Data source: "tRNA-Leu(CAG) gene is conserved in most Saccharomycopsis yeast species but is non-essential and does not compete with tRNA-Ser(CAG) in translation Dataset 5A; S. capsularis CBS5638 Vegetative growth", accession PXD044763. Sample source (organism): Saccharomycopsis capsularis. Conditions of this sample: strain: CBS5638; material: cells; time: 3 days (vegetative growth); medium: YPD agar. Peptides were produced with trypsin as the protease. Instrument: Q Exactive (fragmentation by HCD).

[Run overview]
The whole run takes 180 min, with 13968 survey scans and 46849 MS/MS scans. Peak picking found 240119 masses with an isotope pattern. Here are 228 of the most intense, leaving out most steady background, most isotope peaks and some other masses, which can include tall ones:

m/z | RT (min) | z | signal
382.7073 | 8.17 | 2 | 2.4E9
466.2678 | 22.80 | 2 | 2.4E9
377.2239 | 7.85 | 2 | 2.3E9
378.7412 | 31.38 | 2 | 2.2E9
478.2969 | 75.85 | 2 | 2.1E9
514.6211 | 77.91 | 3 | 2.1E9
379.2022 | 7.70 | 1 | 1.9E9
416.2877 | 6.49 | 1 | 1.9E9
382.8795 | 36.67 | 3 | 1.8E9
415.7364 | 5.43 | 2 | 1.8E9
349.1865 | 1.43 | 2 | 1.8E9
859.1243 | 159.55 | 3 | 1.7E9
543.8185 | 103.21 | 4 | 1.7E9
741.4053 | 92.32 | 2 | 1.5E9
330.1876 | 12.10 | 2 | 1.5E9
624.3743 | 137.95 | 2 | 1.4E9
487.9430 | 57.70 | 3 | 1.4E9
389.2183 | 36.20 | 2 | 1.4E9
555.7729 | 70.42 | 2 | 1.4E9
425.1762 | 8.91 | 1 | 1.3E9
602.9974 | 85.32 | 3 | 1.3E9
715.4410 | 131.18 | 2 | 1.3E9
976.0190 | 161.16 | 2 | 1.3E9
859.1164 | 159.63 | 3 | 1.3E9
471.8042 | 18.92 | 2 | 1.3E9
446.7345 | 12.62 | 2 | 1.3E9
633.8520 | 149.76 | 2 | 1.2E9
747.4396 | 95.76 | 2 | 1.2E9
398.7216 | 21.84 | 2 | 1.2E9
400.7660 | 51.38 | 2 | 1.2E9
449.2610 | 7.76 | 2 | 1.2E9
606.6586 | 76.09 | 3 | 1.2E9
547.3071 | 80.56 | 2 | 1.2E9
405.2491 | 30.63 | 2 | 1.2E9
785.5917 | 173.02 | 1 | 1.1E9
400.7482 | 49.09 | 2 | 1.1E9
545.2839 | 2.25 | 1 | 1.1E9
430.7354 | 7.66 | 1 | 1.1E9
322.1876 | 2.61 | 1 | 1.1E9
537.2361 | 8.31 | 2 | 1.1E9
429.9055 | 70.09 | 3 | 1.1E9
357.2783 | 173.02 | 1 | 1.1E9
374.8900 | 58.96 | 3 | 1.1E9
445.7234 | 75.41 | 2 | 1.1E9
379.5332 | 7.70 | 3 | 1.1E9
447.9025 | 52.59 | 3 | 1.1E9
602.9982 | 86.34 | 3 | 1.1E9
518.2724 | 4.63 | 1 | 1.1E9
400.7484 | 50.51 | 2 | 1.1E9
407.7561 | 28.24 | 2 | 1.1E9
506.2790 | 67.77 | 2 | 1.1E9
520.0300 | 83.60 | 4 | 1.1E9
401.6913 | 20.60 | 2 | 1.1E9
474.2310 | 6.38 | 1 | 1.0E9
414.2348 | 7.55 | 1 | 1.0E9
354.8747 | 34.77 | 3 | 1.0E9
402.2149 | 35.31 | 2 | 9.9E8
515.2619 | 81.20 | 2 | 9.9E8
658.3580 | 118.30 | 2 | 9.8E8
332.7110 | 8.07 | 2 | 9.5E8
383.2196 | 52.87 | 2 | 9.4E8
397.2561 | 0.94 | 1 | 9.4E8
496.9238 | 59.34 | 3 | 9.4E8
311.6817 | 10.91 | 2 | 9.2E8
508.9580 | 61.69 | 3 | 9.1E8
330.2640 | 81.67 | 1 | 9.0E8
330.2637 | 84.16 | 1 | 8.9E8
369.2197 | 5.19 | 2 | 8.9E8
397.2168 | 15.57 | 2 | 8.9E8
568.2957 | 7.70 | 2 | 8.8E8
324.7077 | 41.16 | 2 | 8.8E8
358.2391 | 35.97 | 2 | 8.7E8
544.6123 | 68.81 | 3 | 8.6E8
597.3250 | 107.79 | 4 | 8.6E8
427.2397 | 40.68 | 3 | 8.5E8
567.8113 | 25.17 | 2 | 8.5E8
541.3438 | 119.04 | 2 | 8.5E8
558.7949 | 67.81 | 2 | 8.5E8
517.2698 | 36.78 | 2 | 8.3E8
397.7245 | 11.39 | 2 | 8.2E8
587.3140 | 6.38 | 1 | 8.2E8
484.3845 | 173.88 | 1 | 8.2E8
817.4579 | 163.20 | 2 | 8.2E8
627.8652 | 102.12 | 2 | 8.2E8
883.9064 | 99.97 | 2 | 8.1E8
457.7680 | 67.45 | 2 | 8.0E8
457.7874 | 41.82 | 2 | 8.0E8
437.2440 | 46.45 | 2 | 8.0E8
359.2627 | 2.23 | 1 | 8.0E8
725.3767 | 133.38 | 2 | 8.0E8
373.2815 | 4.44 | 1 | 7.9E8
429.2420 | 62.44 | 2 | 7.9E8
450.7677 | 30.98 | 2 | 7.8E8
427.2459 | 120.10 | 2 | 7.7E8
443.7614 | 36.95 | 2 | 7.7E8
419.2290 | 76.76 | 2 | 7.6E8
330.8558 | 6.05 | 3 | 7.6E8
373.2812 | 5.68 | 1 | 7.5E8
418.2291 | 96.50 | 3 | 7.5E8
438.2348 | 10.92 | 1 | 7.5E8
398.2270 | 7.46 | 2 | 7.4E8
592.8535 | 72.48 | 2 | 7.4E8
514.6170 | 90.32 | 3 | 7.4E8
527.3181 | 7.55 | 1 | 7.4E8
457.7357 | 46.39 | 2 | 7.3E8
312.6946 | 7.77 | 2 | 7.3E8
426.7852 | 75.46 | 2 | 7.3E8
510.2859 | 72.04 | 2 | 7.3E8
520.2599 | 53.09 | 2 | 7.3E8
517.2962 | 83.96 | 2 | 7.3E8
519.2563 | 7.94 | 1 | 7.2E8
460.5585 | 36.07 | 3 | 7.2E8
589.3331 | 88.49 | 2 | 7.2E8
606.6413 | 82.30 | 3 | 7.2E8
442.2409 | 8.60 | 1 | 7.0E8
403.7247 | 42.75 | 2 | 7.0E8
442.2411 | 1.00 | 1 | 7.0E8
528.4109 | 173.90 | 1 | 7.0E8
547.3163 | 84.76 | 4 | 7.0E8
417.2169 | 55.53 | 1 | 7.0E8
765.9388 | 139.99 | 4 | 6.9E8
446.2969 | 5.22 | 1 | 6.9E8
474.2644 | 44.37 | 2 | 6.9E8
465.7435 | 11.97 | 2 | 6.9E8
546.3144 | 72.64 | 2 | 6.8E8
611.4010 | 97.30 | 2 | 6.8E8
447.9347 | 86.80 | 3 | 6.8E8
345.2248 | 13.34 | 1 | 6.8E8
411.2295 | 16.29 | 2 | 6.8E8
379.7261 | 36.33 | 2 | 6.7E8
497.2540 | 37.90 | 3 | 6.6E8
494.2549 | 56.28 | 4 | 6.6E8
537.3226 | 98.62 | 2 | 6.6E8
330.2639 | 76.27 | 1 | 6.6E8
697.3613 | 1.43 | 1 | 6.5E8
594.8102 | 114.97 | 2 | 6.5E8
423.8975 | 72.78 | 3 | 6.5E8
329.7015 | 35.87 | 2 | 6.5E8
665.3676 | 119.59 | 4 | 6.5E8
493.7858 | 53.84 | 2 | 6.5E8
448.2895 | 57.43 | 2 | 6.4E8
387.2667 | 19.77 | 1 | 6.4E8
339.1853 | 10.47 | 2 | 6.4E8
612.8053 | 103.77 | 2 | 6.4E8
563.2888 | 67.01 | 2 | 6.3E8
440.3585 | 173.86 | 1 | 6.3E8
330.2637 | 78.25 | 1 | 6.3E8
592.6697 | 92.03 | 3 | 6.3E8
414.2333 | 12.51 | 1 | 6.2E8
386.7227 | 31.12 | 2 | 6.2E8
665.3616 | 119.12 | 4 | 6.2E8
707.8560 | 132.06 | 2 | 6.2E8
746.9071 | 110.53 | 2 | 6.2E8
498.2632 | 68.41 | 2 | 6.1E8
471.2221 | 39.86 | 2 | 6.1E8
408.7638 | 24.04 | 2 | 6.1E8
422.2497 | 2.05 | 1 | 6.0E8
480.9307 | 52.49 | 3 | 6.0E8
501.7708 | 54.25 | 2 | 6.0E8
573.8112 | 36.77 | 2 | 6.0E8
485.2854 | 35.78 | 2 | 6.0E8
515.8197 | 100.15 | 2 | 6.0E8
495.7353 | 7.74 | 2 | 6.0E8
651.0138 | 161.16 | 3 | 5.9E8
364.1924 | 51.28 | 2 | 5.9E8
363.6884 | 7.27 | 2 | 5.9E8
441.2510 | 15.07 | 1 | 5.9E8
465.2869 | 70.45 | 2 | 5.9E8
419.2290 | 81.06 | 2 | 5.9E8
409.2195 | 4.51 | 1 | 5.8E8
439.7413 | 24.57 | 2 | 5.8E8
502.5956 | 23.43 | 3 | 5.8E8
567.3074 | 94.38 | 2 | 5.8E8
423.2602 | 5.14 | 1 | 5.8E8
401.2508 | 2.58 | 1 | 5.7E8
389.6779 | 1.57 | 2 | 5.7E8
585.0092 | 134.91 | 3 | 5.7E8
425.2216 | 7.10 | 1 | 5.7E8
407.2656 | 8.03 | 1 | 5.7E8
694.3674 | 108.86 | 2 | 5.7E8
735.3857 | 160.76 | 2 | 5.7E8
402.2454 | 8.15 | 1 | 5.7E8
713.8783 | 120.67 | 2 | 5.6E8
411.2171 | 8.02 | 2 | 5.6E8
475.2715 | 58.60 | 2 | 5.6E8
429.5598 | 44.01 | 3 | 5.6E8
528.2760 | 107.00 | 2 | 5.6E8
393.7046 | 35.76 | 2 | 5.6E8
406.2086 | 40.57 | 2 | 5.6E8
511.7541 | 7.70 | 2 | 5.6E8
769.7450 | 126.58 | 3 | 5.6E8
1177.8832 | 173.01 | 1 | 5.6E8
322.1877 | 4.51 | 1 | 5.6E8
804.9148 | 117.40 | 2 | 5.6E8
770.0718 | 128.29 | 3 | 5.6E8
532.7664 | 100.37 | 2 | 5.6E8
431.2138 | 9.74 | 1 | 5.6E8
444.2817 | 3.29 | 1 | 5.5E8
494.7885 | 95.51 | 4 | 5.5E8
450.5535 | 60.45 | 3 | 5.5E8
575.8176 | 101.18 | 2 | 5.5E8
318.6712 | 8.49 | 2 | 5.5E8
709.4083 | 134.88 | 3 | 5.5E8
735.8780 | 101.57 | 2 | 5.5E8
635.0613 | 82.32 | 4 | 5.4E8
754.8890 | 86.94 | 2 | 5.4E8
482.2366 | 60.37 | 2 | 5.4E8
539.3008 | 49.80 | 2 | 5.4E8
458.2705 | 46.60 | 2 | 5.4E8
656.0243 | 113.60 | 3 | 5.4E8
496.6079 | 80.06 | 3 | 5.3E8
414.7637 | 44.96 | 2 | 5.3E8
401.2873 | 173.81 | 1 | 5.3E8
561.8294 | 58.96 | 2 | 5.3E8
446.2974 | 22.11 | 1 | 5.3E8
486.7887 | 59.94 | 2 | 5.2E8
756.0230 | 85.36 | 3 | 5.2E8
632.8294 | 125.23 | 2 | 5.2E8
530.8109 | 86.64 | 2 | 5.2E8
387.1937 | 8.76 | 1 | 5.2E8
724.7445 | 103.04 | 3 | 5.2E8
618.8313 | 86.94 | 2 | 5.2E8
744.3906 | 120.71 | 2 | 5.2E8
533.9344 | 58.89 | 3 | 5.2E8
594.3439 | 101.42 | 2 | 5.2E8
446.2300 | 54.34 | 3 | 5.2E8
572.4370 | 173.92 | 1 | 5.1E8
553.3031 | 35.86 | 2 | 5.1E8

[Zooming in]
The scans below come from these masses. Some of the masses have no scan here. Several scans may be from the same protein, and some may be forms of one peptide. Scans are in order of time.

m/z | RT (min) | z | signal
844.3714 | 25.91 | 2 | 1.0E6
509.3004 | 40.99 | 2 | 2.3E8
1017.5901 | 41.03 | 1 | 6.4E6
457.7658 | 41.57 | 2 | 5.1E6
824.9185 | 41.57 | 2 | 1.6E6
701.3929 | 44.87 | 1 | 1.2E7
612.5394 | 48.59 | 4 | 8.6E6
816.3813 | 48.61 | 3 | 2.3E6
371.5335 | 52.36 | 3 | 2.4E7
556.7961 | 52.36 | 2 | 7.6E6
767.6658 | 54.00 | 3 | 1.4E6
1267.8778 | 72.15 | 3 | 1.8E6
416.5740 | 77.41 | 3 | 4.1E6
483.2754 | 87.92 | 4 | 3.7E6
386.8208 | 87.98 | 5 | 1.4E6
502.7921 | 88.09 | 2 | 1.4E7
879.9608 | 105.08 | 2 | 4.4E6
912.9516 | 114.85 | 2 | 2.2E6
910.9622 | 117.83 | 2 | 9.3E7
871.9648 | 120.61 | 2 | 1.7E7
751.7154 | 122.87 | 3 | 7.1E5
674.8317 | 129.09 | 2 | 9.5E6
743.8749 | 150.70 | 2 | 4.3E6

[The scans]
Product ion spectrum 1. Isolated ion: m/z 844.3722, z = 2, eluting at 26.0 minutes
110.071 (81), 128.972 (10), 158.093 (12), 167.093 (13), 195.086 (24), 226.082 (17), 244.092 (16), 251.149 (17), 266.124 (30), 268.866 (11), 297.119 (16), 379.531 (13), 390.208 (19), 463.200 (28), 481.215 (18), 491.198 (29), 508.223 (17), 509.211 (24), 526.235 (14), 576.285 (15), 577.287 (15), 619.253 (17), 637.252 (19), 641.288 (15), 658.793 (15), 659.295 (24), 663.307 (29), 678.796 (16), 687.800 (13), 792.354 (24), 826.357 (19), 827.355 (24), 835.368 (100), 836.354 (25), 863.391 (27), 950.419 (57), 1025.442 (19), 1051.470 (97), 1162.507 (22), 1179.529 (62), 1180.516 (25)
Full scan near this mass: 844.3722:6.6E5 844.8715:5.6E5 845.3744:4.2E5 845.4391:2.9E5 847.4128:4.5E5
Assigned peaks: 390.208 [y4]; 576.285 [y5 +W]; 663.307 [y6 +S]; 792.354 [y7 +E]; 863.391 [y8 +A]; 950.419 [y9 +S]; 1051.470 [y10 +T]; 526.235 [y10++]; 1179.529 [y11 +Q]; 658.793 [y12++ +H]; 244.092 [b2 +EN]; 509.211 [b5 +AGH]; 637.252 [b6 +Q]; 1025.442 [b10]; 158.093 [y1-NH3]; 1162.507 [y11-NH3]; 678.796 [y13-NH3++]; 226.082 [b2-H2O]; 297.119 [b3-H2O]; 491.198 [b5-H2O]; 619.253 [b6-H2O]; 835.368 [prec-H2O++]; 167.093 [internal GH-CO]; 195.086 [internal GH]; 266.124 [internal HQ]; 110.071 [imm(H)]; 659.295 [y12++ isotope]
Putative peptide: ENAGHQTSAESWGTGR [0.99]
From: L2 (DASC09_023710, A0AAV5QK44, Saccharomycopsis crataegensis)

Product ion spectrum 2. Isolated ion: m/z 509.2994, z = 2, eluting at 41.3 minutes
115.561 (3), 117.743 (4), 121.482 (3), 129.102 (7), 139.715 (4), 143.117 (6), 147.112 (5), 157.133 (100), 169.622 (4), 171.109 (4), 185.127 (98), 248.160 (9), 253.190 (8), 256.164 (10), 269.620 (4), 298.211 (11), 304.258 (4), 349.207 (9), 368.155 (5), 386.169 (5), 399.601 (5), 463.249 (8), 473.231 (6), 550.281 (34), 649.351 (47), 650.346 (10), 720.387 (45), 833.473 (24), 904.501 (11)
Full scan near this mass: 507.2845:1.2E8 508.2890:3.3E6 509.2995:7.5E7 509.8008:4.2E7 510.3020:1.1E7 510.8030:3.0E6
Assigned peaks: 147.112 [y1 +K]; 248.160 [y2 +T]; 349.207 [y3 +T]; 463.249 [y4 +N]; 550.281 [y5 +S]; 649.351 [y6 +V]; 720.387 [y7 +A]; 833.473 [y8 +L]; 904.501 [y9 +A]; 185.127 [b2 +LA]; 298.211 [b3 +L]; 129.102 [y1-H2O]; 157.133 [a2]; 256.164 [internal ALA]
Putative peptide: LALAVSNTTK [0.99]
From: Ribosomal eL28/Mak16 domain-containing protein (DASC09_021570, A0AAV5QJP6, Saccharomycopsis crataegensis)

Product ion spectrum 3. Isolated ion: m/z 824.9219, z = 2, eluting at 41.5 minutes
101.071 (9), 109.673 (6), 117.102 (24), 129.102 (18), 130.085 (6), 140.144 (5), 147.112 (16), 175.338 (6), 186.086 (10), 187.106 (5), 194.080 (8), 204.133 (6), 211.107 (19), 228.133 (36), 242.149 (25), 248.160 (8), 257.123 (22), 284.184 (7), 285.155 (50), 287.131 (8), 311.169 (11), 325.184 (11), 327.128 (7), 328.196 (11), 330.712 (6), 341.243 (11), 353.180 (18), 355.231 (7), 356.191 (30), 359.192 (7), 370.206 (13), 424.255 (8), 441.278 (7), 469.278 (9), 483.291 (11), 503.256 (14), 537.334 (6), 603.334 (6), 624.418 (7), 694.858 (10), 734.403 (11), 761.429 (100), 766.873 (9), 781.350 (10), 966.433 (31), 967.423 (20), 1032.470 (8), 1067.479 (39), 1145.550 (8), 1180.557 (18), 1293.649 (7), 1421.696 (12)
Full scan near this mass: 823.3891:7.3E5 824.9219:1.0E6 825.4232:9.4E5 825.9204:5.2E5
Assigned peaks: 147.112 [y1 +K]; 248.160 [y2 +T]; 781.350 [y7]; 966.433 [y9 +GQ]; 1067.479 [y10 +T]; 1180.557 [y11 +L]; 1293.649 [y12 +I]; 1421.696 [y14 +GA]; 228.133 [b2 +VQ]; 285.155 [b3 +G]; 356.191 [b4 +A]; 469.278 [b5 +I]; 129.102 [y1-H2O]; 130.085 [y1-NH3]; 359.192 [y3-H2O]; 766.873 [y15-NH3++]; 211.107 [b2-NH3]; 328.196 [a4]; 441.278 [a5]; 242.149 [internal GAI]; 257.123 [internal QGA]; 355.231 [internal GAIL]; 370.206 [internal QGAI]; 101.071 [imm(Q)]
Putative peptide: VQGAILTGQSTSEETK [0.99]
From: non-chaperonin molecular chaperone ATPase (DASC09_016830, A0AAV5QHV0, Saccharomycopsis crataegensis)

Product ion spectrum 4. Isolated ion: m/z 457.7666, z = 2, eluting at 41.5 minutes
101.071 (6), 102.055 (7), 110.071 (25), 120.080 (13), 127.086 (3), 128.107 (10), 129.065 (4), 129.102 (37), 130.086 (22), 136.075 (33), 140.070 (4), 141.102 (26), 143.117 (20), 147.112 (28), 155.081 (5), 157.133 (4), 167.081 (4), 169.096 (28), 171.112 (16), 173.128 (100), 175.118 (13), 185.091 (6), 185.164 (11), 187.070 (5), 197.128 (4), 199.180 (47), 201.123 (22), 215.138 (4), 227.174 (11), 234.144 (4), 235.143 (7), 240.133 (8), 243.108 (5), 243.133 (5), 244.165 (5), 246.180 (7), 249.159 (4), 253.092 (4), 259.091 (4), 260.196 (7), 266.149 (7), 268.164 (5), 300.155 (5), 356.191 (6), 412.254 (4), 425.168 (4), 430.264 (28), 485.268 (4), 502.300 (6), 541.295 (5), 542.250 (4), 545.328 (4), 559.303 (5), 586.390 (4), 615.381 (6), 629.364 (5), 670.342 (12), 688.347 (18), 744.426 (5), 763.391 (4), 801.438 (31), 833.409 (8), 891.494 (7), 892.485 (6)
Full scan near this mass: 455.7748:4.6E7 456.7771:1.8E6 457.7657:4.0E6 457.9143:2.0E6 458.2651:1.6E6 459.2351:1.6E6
Assigned peaks: 147.112 [y1 +K]; 260.196 [y2 +L]; 502.300 [y4 +QN]; 615.381 [y5 +L]; 801.438 [y7 +EG]; 243.133 [b2 +IE]; 300.155 [b3 +G]; 541.295 [b5 +LQ]; 129.102 [y1-H2O]; 130.086 [y1-NH3]; 485.268 [y4-NH3]; 215.138 [a2]; 101.071 [imm(Q)]; 102.055 [imm(E)]
Putative peptide: IEGLQNLK [0.95]
From: F-box domain-containing protein (DASC09_048710, A0AAV5QSJ6, Saccharomycopsis crataegensis)

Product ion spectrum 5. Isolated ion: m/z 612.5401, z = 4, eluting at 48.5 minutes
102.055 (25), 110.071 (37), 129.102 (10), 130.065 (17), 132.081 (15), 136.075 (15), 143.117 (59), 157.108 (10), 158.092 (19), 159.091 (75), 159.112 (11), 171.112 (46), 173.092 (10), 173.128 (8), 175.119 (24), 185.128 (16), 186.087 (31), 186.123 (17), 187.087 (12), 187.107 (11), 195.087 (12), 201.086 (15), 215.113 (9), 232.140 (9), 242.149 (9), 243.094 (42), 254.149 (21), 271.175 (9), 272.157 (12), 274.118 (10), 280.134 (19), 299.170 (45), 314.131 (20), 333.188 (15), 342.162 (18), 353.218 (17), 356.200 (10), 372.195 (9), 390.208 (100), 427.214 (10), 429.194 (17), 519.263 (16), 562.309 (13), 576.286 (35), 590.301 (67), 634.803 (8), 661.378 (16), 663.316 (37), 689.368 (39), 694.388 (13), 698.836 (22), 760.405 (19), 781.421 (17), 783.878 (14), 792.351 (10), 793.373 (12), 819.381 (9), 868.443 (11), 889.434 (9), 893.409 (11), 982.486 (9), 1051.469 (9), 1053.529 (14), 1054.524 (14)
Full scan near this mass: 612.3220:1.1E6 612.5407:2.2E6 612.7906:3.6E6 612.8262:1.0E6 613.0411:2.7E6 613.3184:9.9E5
Against scan 1, the neutral mass is about 759.40 Da heavier. Shared peaks include that scan's y4, y5, y6, y7 and y10.
Assigned peaks: 175.119 [y1 +R]; 232.140 [y2 +G]; 333.188 [y3 +T]; 390.208 [y4 +G]; 576.286 [y5 +W]; 663.316 [y6 +S]; 792.351 [y7 +E]; 1051.469 [y10 +TSA]; 356.200 [b3 +RQA]; 519.263 [b4 +Y]; 590.301 [b5 +A]; 689.368 [b6 +V]; 760.405 [b7 +A]; 889.434 [b8 +E]; 634.803 [b12++]; 698.836 [b13++ +Q]; 157.108 [y1-H2O]; 158.092 [y1-NH3]; 215.113 [y2-NH3]; 372.195 [y4-H2O]; 280.134 [y5-NH3++]; 783.878 [b15-H2O++]; 819.381 [b16-H2O++]; 562.309 [a5]; 661.378 [a6]; 143.117 [internal AV-CO]; 171.112 [internal AV]; 173.092 [internal AE-CO]; 186.087 [internal NA]; 195.087 [internal GH]; 201.086 [internal AE]; 242.149 [internal AVA]; 274.118 [internal SW]; 102.055 [imm(E)]; 110.071 [imm(H)]; 136.075 [imm(Y)]; 159.091 [imm(W)]
Putative peptide: RQAYAVAENAGHQTSAESWGTGR [0.99]
From: L2 (DASC09_023710, A0AAV5QK44, Saccharomycopsis crataegensis)

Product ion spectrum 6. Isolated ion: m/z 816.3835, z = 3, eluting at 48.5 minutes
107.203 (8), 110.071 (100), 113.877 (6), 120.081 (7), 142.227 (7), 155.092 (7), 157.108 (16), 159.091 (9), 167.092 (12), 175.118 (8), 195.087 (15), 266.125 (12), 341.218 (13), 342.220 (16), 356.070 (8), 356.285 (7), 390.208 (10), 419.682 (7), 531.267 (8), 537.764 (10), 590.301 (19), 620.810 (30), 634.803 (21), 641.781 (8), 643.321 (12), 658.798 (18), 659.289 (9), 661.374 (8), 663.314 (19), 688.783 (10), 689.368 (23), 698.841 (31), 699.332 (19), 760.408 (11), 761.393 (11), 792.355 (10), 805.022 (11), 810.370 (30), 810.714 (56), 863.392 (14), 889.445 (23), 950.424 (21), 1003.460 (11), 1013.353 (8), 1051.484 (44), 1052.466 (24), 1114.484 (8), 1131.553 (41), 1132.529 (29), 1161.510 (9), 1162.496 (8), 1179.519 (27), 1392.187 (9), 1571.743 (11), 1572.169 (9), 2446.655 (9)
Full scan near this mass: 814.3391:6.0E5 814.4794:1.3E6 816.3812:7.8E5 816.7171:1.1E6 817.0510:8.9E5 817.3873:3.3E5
The same neutral mass as scan 5, in a different charge state and at about the same time. The peaks in common include that scan's b8, b12++, b13++, y1, y4, y6, y7 and y10.
Assigned peaks: 175.118 [y1 +R]; 390.208 [y4 +GTG]; 663.314 [y6 +SW]; 792.355 [y7 +E]; 863.392 [y8 +A]; 950.424 [y9 +S]; 1051.484 [y10 +T]; 1179.519 [y11 +Q]; 658.798 [y12++ +H]; 590.301 [b5]; 689.368 [b6 +V]; 760.408 [b7 +A]; 889.445 [b8 +E]; 537.764 [b10++ +NA]; 1131.553 [b11 +G]; 634.803 [b12++ +H]; 698.841 [b13++ +Q]; 157.108 [y1-H2O]; 1161.510 [y11-H2O]; 1162.496 [y11-NH3]; 661.374 [a6]; 810.370 [prec-H2O+++]; 810.714 [prec-NH3+++]; 167.092 [internal GH-CO]; 195.087 [internal GH]; 266.125 [internal HQ]; 110.071 [imm(H)]; 159.091 [imm(W)]
Putative peptide: RQAYAVAENAGHQTSAESWGTGR [0.99]
From: L2 (DASC09_023710, A0AAV5QK44, Saccharomycopsis crataegensis)

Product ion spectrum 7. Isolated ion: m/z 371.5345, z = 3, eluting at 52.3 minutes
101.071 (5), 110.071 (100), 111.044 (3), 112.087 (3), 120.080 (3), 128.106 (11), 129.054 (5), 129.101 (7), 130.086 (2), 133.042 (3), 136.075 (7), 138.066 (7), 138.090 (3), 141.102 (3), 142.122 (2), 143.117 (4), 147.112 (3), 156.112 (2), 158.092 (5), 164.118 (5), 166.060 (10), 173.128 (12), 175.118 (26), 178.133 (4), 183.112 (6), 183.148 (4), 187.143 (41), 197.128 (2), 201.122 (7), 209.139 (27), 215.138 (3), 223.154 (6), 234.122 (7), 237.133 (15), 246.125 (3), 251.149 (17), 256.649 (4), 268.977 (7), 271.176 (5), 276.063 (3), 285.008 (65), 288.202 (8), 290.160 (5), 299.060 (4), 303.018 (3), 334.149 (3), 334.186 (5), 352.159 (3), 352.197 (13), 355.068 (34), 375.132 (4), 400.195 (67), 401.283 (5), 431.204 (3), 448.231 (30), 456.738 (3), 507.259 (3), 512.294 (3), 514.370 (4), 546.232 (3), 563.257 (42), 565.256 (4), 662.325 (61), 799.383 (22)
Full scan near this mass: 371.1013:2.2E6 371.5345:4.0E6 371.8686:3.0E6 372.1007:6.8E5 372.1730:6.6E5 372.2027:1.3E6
Assigned peaks: 175.118 [y1 +R]; 288.202 [y2 +L]; 448.231 [y3 +C(+57.02)]; 563.257 [y4 +D]; 662.325 [y5 +V]; 799.383 [y6 +H]; 400.195 [y6++]; 456.738 [y7++ +L]; 507.259 [y8++ +T]; 201.122 [b2 +VT]; 158.092 [y1-NH3]; 271.176 [y2-NH3]; 431.204 [y3-NH3]; 546.232 [y4-NH3]; 183.112 [b2-H2O]; 173.128 [a2]; 187.143 [internal TL-CO]; 197.128 [internal TL-H2O]; 209.139 [internal HV-CO]; 215.138 [internal TL]; 223.154 [internal LH-CO]; 237.133 [internal HV]; 251.149 [internal LH]; 276.063 [internal DC(+57.02)]; 334.186 [internal TLH-H2O]; 352.159 [internal HVD]; 352.197 [internal TLH]; 375.132 [internal VDC(+57.02)]; 110.071 [imm(H)]; 112.087 [imm(R-NH3)]; 133.042 [imm(C(cam))]
Putative peptide: VTLHVDC(+57.02)LR [0.99]
From: Imidazoleglycerol-phosphate dehydratase (DASC09_052350, A0AAV5QUP9, Saccharomycopsis crataegensis)

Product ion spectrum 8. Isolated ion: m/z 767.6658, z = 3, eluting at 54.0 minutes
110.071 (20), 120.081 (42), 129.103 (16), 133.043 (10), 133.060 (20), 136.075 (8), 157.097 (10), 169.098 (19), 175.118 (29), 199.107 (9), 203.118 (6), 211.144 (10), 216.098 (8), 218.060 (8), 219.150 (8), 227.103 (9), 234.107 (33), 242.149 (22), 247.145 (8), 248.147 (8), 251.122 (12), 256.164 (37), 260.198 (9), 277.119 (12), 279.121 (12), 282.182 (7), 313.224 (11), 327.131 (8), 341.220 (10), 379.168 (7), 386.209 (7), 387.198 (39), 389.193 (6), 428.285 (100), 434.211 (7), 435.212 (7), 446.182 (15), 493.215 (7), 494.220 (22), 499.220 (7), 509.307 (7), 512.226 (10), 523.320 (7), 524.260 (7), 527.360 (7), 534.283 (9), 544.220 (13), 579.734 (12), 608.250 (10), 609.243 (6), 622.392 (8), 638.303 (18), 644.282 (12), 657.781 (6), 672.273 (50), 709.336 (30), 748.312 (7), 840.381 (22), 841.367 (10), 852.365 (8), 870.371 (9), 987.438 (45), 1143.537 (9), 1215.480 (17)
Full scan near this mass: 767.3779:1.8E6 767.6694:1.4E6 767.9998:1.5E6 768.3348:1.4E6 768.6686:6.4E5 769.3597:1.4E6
Assigned peaks: -
Putative peptide: no confident match

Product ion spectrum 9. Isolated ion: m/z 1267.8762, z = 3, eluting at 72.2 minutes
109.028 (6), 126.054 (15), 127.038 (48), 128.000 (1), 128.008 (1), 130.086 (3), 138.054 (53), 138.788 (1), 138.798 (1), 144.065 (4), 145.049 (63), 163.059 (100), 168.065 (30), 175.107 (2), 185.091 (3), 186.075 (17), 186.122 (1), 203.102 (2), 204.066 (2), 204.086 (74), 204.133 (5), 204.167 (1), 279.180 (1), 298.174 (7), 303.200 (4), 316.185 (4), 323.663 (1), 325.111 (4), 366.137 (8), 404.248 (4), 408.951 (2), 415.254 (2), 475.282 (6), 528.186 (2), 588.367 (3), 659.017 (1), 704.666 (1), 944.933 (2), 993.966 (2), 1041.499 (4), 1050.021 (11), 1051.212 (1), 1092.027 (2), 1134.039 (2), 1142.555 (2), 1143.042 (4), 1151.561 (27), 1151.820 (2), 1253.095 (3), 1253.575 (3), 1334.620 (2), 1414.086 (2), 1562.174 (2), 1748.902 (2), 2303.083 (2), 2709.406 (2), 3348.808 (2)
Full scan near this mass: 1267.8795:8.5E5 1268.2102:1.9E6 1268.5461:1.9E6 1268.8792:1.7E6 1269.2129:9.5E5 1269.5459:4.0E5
Assigned peaks: 204.133 [y2 +GK]; 303.200 [y3 +V]; 404.248 [y4 +T]; 475.282 [y5 +A]; 588.367 [y6 +I]; 203.102 [b2 +TT]; 316.185 [b3 +L]; 415.254 [b4 +V]; 130.086 [y1-NH3]; 186.122 [y2-H2O]; 185.091 [b2-H2O]; 298.174 [b3-H2O]; 175.107 [a2]; 138.054 [HexNAc fragment]; 144.065 [HexNAc fragment]; 168.065 [HexNAc-2H2O]; 186.075 [HexNAc-H2O]; 204.086 [HexNAc]; 366.137 [HexHexNAc]; 528.186 [Hex2HexNAc]; 1050.021 [Y0++]; 1151.561 [Y1++]; 1253.095 [Y2++]
Putative peptide: TTLVDNNTWNNTHIATVGK plus an N-glycan of composition HexNAc2Hex8 (+1702.581 Da), site not determined [0.90]
From: Dolichyl-diphosphooligosaccharide--protein glycosyltransferase subunit STT3 (DASC09_000520, A0AAV5QD96, Saccharomycopsis crataegensis)

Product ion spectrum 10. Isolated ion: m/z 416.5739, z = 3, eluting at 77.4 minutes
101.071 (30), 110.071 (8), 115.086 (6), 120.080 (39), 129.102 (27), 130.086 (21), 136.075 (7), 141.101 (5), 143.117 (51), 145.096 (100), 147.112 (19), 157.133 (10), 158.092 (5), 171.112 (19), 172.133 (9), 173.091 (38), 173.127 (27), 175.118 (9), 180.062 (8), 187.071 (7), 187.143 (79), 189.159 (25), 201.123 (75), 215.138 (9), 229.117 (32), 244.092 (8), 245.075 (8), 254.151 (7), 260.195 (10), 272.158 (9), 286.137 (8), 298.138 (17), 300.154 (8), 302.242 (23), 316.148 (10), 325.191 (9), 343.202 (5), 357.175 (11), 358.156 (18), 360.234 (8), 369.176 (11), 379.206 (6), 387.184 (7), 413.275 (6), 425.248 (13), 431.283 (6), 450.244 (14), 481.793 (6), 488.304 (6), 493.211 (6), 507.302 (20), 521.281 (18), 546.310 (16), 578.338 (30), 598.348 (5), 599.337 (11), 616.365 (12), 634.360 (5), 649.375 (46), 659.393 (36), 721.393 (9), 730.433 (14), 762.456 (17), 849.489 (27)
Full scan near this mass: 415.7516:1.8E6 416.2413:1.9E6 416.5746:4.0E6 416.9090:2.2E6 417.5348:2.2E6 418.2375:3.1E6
Assigned peaks: 147.112 [y1 +K]; 360.234 [y3 +GR]; 507.302 [y4 +F]; 254.151 [y4++]; 578.338 [y5 +A]; 649.375 [y6 +A]; 325.191 [y6++]; 762.456 [y7 +L]; 849.489 [y8 +S]; 425.248 [y8++]; 481.793 [y9++ +I]; 171.112 [b2 +VA]; 286.137 [b3 +D]; 599.337 [b6 +ISL]; 129.102 [y1-H2O]; 130.086 [y1-NH3]; 143.117 [a2]; 272.158 [internal SLA]; 298.138 [internal DIS-H2O]; 300.154 [internal ADI]; 316.148 [internal DIS]; 387.184 [internal ADIS]; 120.080 [imm(F)]
Putative peptide: VADISLAAFGRK [0.99]
From: Adenosylhomocysteinase (DASC09_007320, A0AAV5QFK5, Saccharomycopsis crataegensis)

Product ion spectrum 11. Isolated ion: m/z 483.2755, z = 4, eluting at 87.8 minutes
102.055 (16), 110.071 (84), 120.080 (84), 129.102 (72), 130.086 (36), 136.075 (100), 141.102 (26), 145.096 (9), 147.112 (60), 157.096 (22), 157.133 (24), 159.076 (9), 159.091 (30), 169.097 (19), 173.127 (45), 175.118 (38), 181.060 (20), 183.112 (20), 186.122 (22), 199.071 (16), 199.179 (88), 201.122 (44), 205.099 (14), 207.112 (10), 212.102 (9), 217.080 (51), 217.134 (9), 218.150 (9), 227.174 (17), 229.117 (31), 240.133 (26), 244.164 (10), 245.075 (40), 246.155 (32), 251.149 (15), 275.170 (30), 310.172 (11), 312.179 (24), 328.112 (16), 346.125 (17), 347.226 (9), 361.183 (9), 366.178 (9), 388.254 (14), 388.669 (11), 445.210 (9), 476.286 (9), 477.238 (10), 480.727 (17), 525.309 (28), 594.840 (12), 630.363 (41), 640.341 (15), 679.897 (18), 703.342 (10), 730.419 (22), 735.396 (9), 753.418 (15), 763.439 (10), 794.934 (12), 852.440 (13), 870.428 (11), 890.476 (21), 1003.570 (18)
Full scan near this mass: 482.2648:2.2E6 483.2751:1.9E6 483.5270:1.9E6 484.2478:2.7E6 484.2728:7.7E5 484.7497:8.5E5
Assigned peaks: 147.112 [y1 +K]; 218.150 [y2 +A]; 275.170 [y3 +G]; 388.254 [y4 +L]; 525.309 [y5 +H]; 640.341 [y6 +D]; 753.418 [y7 +L]; 890.476 [y8 +H]; 1003.570 [y9 +L]; 227.174 [b2 +IL]; 129.102 [y1-H2O]; 130.086 [y1-NH3]; 201.122 [y2-NH3]; 735.396 [y7-H2O]; 199.179 [a2]; 366.178 [internal HLD]; 102.055 [imm(E)]; 110.071 [imm(H)]
Putative peptide: ILDEEVARLHLDHLGAK selected as M+1 [0.90]
From: Adenosylhomocysteinase (DASC09_007320, A0AAV5QFK5, Saccharomycopsis crataegensis)

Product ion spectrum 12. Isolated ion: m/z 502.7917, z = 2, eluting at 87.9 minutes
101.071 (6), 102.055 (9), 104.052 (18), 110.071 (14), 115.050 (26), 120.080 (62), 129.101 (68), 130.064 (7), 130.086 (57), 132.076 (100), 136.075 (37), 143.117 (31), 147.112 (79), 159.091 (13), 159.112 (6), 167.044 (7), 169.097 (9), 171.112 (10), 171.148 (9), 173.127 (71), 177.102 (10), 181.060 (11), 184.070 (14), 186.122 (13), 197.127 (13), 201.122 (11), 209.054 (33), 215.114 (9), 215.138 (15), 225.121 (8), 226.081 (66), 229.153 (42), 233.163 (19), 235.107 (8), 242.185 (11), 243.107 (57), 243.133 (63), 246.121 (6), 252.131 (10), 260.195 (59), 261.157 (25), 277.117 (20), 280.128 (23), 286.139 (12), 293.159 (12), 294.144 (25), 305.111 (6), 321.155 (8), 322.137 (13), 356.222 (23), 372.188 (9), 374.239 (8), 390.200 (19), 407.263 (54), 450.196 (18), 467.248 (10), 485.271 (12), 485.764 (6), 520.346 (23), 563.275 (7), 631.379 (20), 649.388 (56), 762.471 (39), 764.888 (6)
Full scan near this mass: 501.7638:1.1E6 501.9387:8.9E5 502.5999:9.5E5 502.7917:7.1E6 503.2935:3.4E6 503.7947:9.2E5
Assigned peaks: 147.112 [y1 +K]; 260.195 [y2 +L]; 407.263 [y3 +F]; 520.346 [y4 +I]; 649.388 [y5 +E]; 762.471 [y6 +I]; 243.107 [b2 +NQ]; 129.101 [y1-H2O]; 130.086 [y1-NH3]; 242.185 [y2-H2O]; 631.379 [y5-H2O]; 226.081 [b2-NH3]; 215.114 [a2]; 372.188 [internal EIF-H2O]; 374.239 [internal IFL]; 390.200 [internal EIF]; 101.071 [imm(Q)]; 102.055 [imm(E)]; 120.080 [imm(F)]
Putative peptide: NQIEIFLK [0.99]
From: Mannosyl-oligosaccharide glucosidase (DASC09_063490, A0AAV5QVM8, Saccharomycopsis crataegensis)

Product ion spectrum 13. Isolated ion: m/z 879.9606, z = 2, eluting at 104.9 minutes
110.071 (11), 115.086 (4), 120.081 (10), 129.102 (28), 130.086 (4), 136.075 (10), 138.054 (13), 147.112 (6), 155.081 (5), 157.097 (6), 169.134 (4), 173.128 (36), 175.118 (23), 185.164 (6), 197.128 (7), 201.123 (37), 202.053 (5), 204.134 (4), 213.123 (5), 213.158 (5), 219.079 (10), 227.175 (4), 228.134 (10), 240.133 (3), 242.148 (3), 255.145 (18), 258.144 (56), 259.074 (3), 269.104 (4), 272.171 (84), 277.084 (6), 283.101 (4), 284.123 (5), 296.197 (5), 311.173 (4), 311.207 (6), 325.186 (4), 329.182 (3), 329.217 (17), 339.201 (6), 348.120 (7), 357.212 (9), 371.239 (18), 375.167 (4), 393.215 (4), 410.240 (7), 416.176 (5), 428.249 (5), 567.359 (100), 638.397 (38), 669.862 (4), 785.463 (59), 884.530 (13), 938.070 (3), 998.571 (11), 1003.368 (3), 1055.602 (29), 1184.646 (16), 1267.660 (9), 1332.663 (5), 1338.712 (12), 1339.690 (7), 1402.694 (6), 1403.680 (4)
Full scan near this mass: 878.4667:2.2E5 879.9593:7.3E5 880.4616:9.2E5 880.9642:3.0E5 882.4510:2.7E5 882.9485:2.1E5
Assigned peaks: 175.118 [y1 +R]; 272.171 [y2 +P]; 371.239 [y3 +V]; 567.359 [y5 +PV]; 638.397 [y6 +A]; 785.463 [y7 +F]; 884.530 [y8 +V]; 998.571 [y9 +N]; 1055.602 [y10 +G]; 1184.646 [y11 +E]; 201.123 [b2 +SL]; 258.144 [b3 +G]; 357.212 [b4 +V]; 428.249 [b5 +A]; 255.145 [y2-NH3]; 1338.712 [y13-CH4SO]; 240.133 [b3-H2O]; 339.201 [b4-H2O]; 410.240 [b5-H2O]; 173.128 [a2]; 329.217 [a4]; 129.102 [internal GV-CO]; 157.097 [internal GV]; 169.134 [internal PV-CO]; 197.128 [internal PV]; 219.079 [internal AM(+15.99)]; 228.134 [internal GVA]; 259.074 [internal M(+15.99)E-H2O]; 277.084 [internal M(+15.99)E]; 296.197 [internal PVV]; 348.120 [internal AM(+15.99)E]; 375.167 [internal GVAM(+15.99)]; 120.081 [imm(F)]
Putative peptide: SLGVAM(+15.99)EGNVFAPVVPR [0.99]
From: non-chaperonin molecular chaperone ATPase (DASC09_016830, A0AAV5QHV0, Saccharomycopsis crataegensis)

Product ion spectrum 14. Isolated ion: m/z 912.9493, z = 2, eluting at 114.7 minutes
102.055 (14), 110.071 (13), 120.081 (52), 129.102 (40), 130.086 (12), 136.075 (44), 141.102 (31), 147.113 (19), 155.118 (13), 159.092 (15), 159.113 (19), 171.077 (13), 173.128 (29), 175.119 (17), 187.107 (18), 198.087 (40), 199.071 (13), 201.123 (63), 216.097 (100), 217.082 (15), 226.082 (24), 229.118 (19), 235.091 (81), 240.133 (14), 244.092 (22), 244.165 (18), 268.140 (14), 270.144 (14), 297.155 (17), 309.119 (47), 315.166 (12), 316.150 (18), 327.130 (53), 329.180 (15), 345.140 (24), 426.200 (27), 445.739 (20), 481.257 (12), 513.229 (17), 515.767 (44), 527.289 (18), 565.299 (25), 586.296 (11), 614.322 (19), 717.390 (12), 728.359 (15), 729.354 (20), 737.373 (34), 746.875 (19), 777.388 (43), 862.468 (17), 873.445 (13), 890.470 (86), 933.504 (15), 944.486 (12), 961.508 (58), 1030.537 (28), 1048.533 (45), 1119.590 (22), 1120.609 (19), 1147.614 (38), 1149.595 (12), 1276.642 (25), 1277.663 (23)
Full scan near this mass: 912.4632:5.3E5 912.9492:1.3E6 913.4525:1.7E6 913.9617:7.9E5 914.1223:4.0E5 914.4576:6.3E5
Assigned peaks: 235.091 [y2 +TD]; 527.289 [b4]; 614.322 [b5 +S]; 777.388 [b6 +Y]; 890.470 [b7 +I]; 961.508 [b8 +A]; 481.257 [b8++]; 1048.533 [b9 +S]; 1147.614 [b10 +V]; 1276.642 [b11 +E]; 217.082 [y2-H2O]; 316.150 [y3-H2O]; 268.140 [b2-NH3]; 873.445 [b7-NH3]; 944.486 [b8-NH3]; 1030.537 [b9-H2O]; 515.767 [b9-H2O++]; 565.299 [b10-H2O++]; 737.373 [b13-H2O++]; 297.155 [internal NTV-H2O]; 315.166 [internal NTV]; 327.130 [internal ENT-H2O]; 345.140 [internal ENT]; 102.055 [imm(E)]; 136.075 [imm(Y)]
Putative peptide: QRLESYIASVENTVTD [0.99]
From: non-chaperonin molecular chaperone ATPase (DASC09_016830, A0AAV5QHV0, Saccharomycopsis crataegensis)

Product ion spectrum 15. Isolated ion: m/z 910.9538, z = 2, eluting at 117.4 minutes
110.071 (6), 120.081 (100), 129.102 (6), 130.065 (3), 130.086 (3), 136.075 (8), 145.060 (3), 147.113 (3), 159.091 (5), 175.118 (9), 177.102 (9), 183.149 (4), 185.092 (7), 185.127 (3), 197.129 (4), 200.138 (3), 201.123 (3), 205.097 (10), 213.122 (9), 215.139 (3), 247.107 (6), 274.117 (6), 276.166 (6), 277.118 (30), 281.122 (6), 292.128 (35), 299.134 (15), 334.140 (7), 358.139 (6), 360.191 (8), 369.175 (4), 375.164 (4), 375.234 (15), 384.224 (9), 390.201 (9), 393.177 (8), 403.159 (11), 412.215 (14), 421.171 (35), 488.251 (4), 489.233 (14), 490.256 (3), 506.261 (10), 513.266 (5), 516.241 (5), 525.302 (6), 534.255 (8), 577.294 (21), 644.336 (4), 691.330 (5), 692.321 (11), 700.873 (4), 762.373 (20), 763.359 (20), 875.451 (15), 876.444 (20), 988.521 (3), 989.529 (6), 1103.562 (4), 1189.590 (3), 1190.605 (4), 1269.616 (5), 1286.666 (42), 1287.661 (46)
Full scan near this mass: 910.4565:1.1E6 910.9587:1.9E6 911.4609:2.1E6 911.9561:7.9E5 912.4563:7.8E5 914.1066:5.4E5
Assigned peaks: 175.118 [y1 +R]; 276.166 [y2 +T]; 375.234 [y3 +V]; 490.256 [y4 +D]; 577.294 [y5 +S]; 692.321 [y6 +N(+0.98)]; 1190.605 [y11]; 1287.661 [y12 +P]; 644.336 [y12++]; 700.873 [y13++ +L]; 145.060 [b2 +SG]; 292.128 [b3 +F]; 421.171 [b4 +E]; 534.255 [b5 +L]; 274.117 [b3-H2O]; 403.159 [b4-H2O]; 516.241 [b5-H2O]; 393.177 [a4]; 506.261 [a5]; 177.102 [internal GF-CO]; 201.123 [internal IS]; 205.097 [internal GF]; 277.118 [internal FE]; 334.140 [internal GFE]; 390.201 [internal FEL]; 120.081 [imm(F)]
Putative peptide: SGFELPANIISN(+0.98)SDVTR [0.75]; or SGFELPAN(+0.98)IISNSDVTR [0.20]
Same sequence; the site is what is uncertain.
From: L2 (DASC09_023710, A0AAV5QK44, Saccharomycopsis crataegensis)

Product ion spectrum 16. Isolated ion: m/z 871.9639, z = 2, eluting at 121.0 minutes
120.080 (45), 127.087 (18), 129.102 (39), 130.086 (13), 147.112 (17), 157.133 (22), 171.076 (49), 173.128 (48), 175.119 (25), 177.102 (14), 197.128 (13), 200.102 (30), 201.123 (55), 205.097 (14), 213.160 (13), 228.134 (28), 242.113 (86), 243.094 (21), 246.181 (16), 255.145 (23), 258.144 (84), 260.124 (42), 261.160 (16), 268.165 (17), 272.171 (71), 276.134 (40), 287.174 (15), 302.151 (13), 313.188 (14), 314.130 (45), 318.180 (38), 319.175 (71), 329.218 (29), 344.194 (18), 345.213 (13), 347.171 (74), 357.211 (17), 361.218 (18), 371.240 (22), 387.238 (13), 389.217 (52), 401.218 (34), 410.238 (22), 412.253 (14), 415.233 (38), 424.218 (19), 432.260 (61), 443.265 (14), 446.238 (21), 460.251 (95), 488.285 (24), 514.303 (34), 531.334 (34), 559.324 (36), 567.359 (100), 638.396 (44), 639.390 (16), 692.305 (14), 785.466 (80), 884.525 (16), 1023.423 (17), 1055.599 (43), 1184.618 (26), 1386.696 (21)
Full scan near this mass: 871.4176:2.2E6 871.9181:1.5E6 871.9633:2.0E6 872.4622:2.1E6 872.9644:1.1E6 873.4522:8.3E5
Compared with scan 13, this peptide measures about 15.99 Da lighter. Recurring here: scan 13's y1, y2, y3, y5, y6, y7, y8 and y10.
Assigned peaks: 175.119 [y1 +R]; 272.171 [y2 +P]; 371.240 [y3 +V]; 567.359 [y5 +PV]; 638.396 [y6 +A]; 785.466 [y7 +F]; 884.525 [y8 +V]; 1055.599 [y10 +GN]; 1386.696 [y13 +AME]; 201.123 [b2 +SL]; 258.144 [b3 +G]; 357.211 [b4 +V]; 255.145 [y2-NH3]; 410.238 [b5-H2O]; 173.128 [a2]; 329.218 [a4]; 228.134 [internal GVA]; 268.165 [internal APV]; 302.151 [internal VAM]; 318.180 [internal VFA]; 415.233 [internal VFAP]; 120.080 [imm(F)]
Putative peptide: SLGVAMEGNVFAPVVPR [0.99]
From: non-chaperonin molecular chaperone ATPase (DASC09_016830, A0AAV5QHV0, Saccharomycopsis crataegensis)

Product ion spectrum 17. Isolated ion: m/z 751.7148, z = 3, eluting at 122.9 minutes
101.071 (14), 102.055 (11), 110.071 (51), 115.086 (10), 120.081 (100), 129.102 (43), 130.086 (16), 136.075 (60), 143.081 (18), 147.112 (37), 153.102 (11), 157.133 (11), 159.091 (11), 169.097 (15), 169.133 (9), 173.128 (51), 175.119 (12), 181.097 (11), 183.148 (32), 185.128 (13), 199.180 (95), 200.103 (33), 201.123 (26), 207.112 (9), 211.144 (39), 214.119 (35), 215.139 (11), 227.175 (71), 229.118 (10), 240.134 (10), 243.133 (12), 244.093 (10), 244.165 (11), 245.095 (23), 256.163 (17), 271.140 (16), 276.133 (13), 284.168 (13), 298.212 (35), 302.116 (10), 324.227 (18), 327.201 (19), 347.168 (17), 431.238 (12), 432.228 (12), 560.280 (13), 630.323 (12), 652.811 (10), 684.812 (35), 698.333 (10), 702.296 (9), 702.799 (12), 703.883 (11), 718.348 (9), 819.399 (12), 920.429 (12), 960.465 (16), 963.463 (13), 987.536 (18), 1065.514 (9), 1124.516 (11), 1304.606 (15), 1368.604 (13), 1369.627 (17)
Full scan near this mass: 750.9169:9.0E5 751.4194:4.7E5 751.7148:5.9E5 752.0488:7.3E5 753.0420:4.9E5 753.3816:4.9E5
Assigned peaks: 147.112 [y1 +K]; 284.168 [y2 +H]; 431.238 [y3 +F]; 718.348 [y6 +ATD]; 819.399 [y7 +T]; 1368.604 [y12]; 684.812 [y12++]; 227.175 [b2 +LL]; 298.212 [b3 +A]; 129.102 [y1-H2O]; 130.086 [y1-NH3]; 652.811 [y12-CH4SO++]; 199.180 [a2]; 214.119 [internal AAA]; 256.163 [internal LAA]; 271.140 [internal AAQ]; 302.116 [internal PM(+15.99)G]; 327.201 [internal LAAA]; 347.168 [internal AQF]; 101.071 [imm(Q)]; 110.071 [imm(H)]; 120.081 [imm(F)]
Putative peptide: LLAAAAQFVPM(+15.99)GFTTATDFHK [0.90]
From: DNA repair protein RAD51 homolog (DASC09_053240, A0AAV5QTA7, Saccharomycopsis crataegensis)

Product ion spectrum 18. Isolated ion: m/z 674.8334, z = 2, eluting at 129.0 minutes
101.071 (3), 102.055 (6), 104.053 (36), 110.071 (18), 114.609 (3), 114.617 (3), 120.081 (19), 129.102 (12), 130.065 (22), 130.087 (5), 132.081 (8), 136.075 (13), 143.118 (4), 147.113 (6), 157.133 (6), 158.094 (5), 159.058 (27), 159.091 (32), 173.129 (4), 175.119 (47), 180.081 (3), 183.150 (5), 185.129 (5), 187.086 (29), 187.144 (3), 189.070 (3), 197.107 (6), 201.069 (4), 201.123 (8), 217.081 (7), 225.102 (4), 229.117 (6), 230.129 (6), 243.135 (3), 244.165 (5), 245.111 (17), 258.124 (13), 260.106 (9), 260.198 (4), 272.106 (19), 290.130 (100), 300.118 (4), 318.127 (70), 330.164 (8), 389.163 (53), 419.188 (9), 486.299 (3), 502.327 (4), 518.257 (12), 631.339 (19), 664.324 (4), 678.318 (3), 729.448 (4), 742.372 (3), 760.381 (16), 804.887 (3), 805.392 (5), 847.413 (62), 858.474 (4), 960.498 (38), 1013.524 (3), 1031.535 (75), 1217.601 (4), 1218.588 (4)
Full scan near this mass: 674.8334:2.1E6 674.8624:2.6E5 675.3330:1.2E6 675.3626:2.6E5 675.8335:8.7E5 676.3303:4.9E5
Assigned peaks: 175.119 [y1 +R]; 419.188 [y3 +ED]; 518.257 [y4 +V]; 631.339 [y5 +L]; 760.381 [y6 +E]; 847.413 [y7 +S]; 960.498 [y8 +L]; 1031.535 [y9 +A]; 318.127 [b2 +MW]; 389.163 [b3 +A]; 158.094 [y1-NH3]; 742.372 [y6-H2O]; 1013.524 [y9-H2O]; 300.118 [b2-H2O]; 290.130 [a2]; 157.133 [internal AL-CO]; 173.129 [internal LS-CO]; 185.129 [internal AL]; 201.123 [internal LS]; 217.081 [internal SE]; 229.117 [internal VE]; 230.129 [internal WA-CO]; 243.135 [internal EL]; 258.124 [internal WA]; 330.164 [internal LSE]; 102.055 [imm(E)]; 104.053 [imm(M)]; 159.091 [imm(W)]
Putative peptide: MWALSELVEDR [0.99]
From: COPII subunit (DASC09_005790, A0AAV5QFY2, Saccharomycopsis crataegensis)

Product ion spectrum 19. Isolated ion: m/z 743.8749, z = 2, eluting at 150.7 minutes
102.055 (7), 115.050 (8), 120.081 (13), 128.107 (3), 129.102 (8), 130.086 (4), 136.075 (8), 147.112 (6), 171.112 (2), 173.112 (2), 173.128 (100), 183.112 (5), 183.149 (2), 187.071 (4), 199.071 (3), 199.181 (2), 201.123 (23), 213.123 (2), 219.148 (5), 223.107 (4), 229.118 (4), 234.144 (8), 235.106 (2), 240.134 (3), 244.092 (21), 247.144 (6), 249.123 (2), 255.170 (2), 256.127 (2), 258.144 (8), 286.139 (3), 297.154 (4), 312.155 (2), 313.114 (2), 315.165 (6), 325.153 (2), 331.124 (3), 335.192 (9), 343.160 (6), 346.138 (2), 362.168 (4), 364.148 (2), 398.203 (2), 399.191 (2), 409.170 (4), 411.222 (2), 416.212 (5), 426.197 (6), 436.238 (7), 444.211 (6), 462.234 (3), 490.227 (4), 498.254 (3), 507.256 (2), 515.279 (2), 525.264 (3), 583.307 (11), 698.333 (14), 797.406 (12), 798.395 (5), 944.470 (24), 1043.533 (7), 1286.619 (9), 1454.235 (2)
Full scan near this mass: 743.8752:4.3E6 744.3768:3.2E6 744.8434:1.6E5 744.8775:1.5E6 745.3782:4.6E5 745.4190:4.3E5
Assigned peaks: -
Putative peptide: no peptide assigned

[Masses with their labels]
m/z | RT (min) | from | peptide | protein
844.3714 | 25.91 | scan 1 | ENAGHQTSAESWGTGR | L2 (A0AAV5QK44)
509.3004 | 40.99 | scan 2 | LALAVSNTTK | Ribosomal eL28/Mak16 domain-containing protein (A0AAV5QJP6)
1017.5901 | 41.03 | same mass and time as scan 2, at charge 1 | LALAVSNTTK | Ribosomal eL28/Mak16 domain-containing protein (A0AAV5QJP6)
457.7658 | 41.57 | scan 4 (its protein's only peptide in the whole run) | IEGLQNLK | F-box domain-containing protein (A0AAV5QSJ6) (rests on one peptide)
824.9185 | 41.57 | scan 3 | VQGAILTGQSTSEETK | non-chaperonin molecular chaperone ATPase (A0AAV5QHV0)
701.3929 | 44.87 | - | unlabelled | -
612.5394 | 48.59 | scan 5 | RQAYAVAENAGHQTSAESWGTGR | L2 (A0AAV5QK44)
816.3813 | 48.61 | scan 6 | RQAYAVAENAGHQTSAESWGTGR | L2 (A0AAV5QK44)
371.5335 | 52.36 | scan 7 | VTLHVDC(+57.02)LR | Imidazoleglycerol-phosphate dehydratase (A0AAV5QUP9)
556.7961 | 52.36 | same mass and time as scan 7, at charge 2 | VTLHVDC(+57.02)LR | Imidazoleglycerol-phosphate dehydratase (A0AAV5QUP9)
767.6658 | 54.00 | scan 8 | unlabelled | -
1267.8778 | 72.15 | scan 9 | TTLVDNNTWNNTHIATVGK, carrying an N-glycan of composition HexNAc2Hex8 (+1702.581 Da) at an undetermined site | Dolichyl-diphosphooligosaccharide--protein glycosyltransferase subunit STT3 (A0AAV5QD96)
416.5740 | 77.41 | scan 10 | VADISLAAFGRK | Adenosylhomocysteinase (A0AAV5QFK5)
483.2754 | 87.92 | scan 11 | ILDEEVARLHLDHLGAK selected as M+1 | Adenosylhomocysteinase (A0AAV5QFK5)
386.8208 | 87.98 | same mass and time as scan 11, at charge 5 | ILDEEVARLHLDHLGAK selected as M+1 | Adenosylhomocysteinase (A0AAV5QFK5)
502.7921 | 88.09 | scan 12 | NQIEIFLK | Mannosyl-oligosaccharide glucosidase (A0AAV5QVM8)
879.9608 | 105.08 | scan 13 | SLGVAM(+15.99)EGNVFAPVVPR | non-chaperonin molecular chaperone ATPase (A0AAV5QHV0)
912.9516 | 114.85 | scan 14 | QRLESYIASVENTVTD | non-chaperonin molecular chaperone ATPase (A0AAV5QHV0)
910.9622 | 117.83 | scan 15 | SGFELPANIISN(+0.98)SDVTR (site uncertain) | L2 (A0AAV5QK44)
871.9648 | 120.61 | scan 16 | SLGVAMEGNVFAPVVPR | non-chaperonin molecular chaperone ATPase (A0AAV5QHV0)
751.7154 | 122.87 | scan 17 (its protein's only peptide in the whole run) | LLAAAAQFVPM(+15.99)GFTTATDFHK | DNA repair protein RAD51 homolog (A0AAV5QTA7) (rests on one peptide)
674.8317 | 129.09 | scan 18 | MWALSELVEDR | COPII subunit (A0AAV5QFY2)
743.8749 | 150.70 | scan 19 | unlabelled | -

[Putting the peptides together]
- Scans 1, 5, 6 and 15: 3 peptides of L2 (DASC09_023710, A0AAV5QK44, Saccharomycopsis crataegensis). These scans cover residues 48-70 and 267-283 of its 332 residues.
- Scans 3, 13, 14 and 16: 3 peptides of non-chaperonin molecular chaperone ATPase (DASC09_016830, A0AAV5QHV0, Saccharomycopsis crataegensis). These scans cover residues 375-390, 401-417 and 541-556 of its 610 residues.
- Scans 10 and 11: 2 peptides of Adenosylhomocysteinase (DASC09_007320, A0AAV5QFK5, Saccharomycopsis crataegensis). These scans cover residues 8-19 and 404-420 of its 447 residues.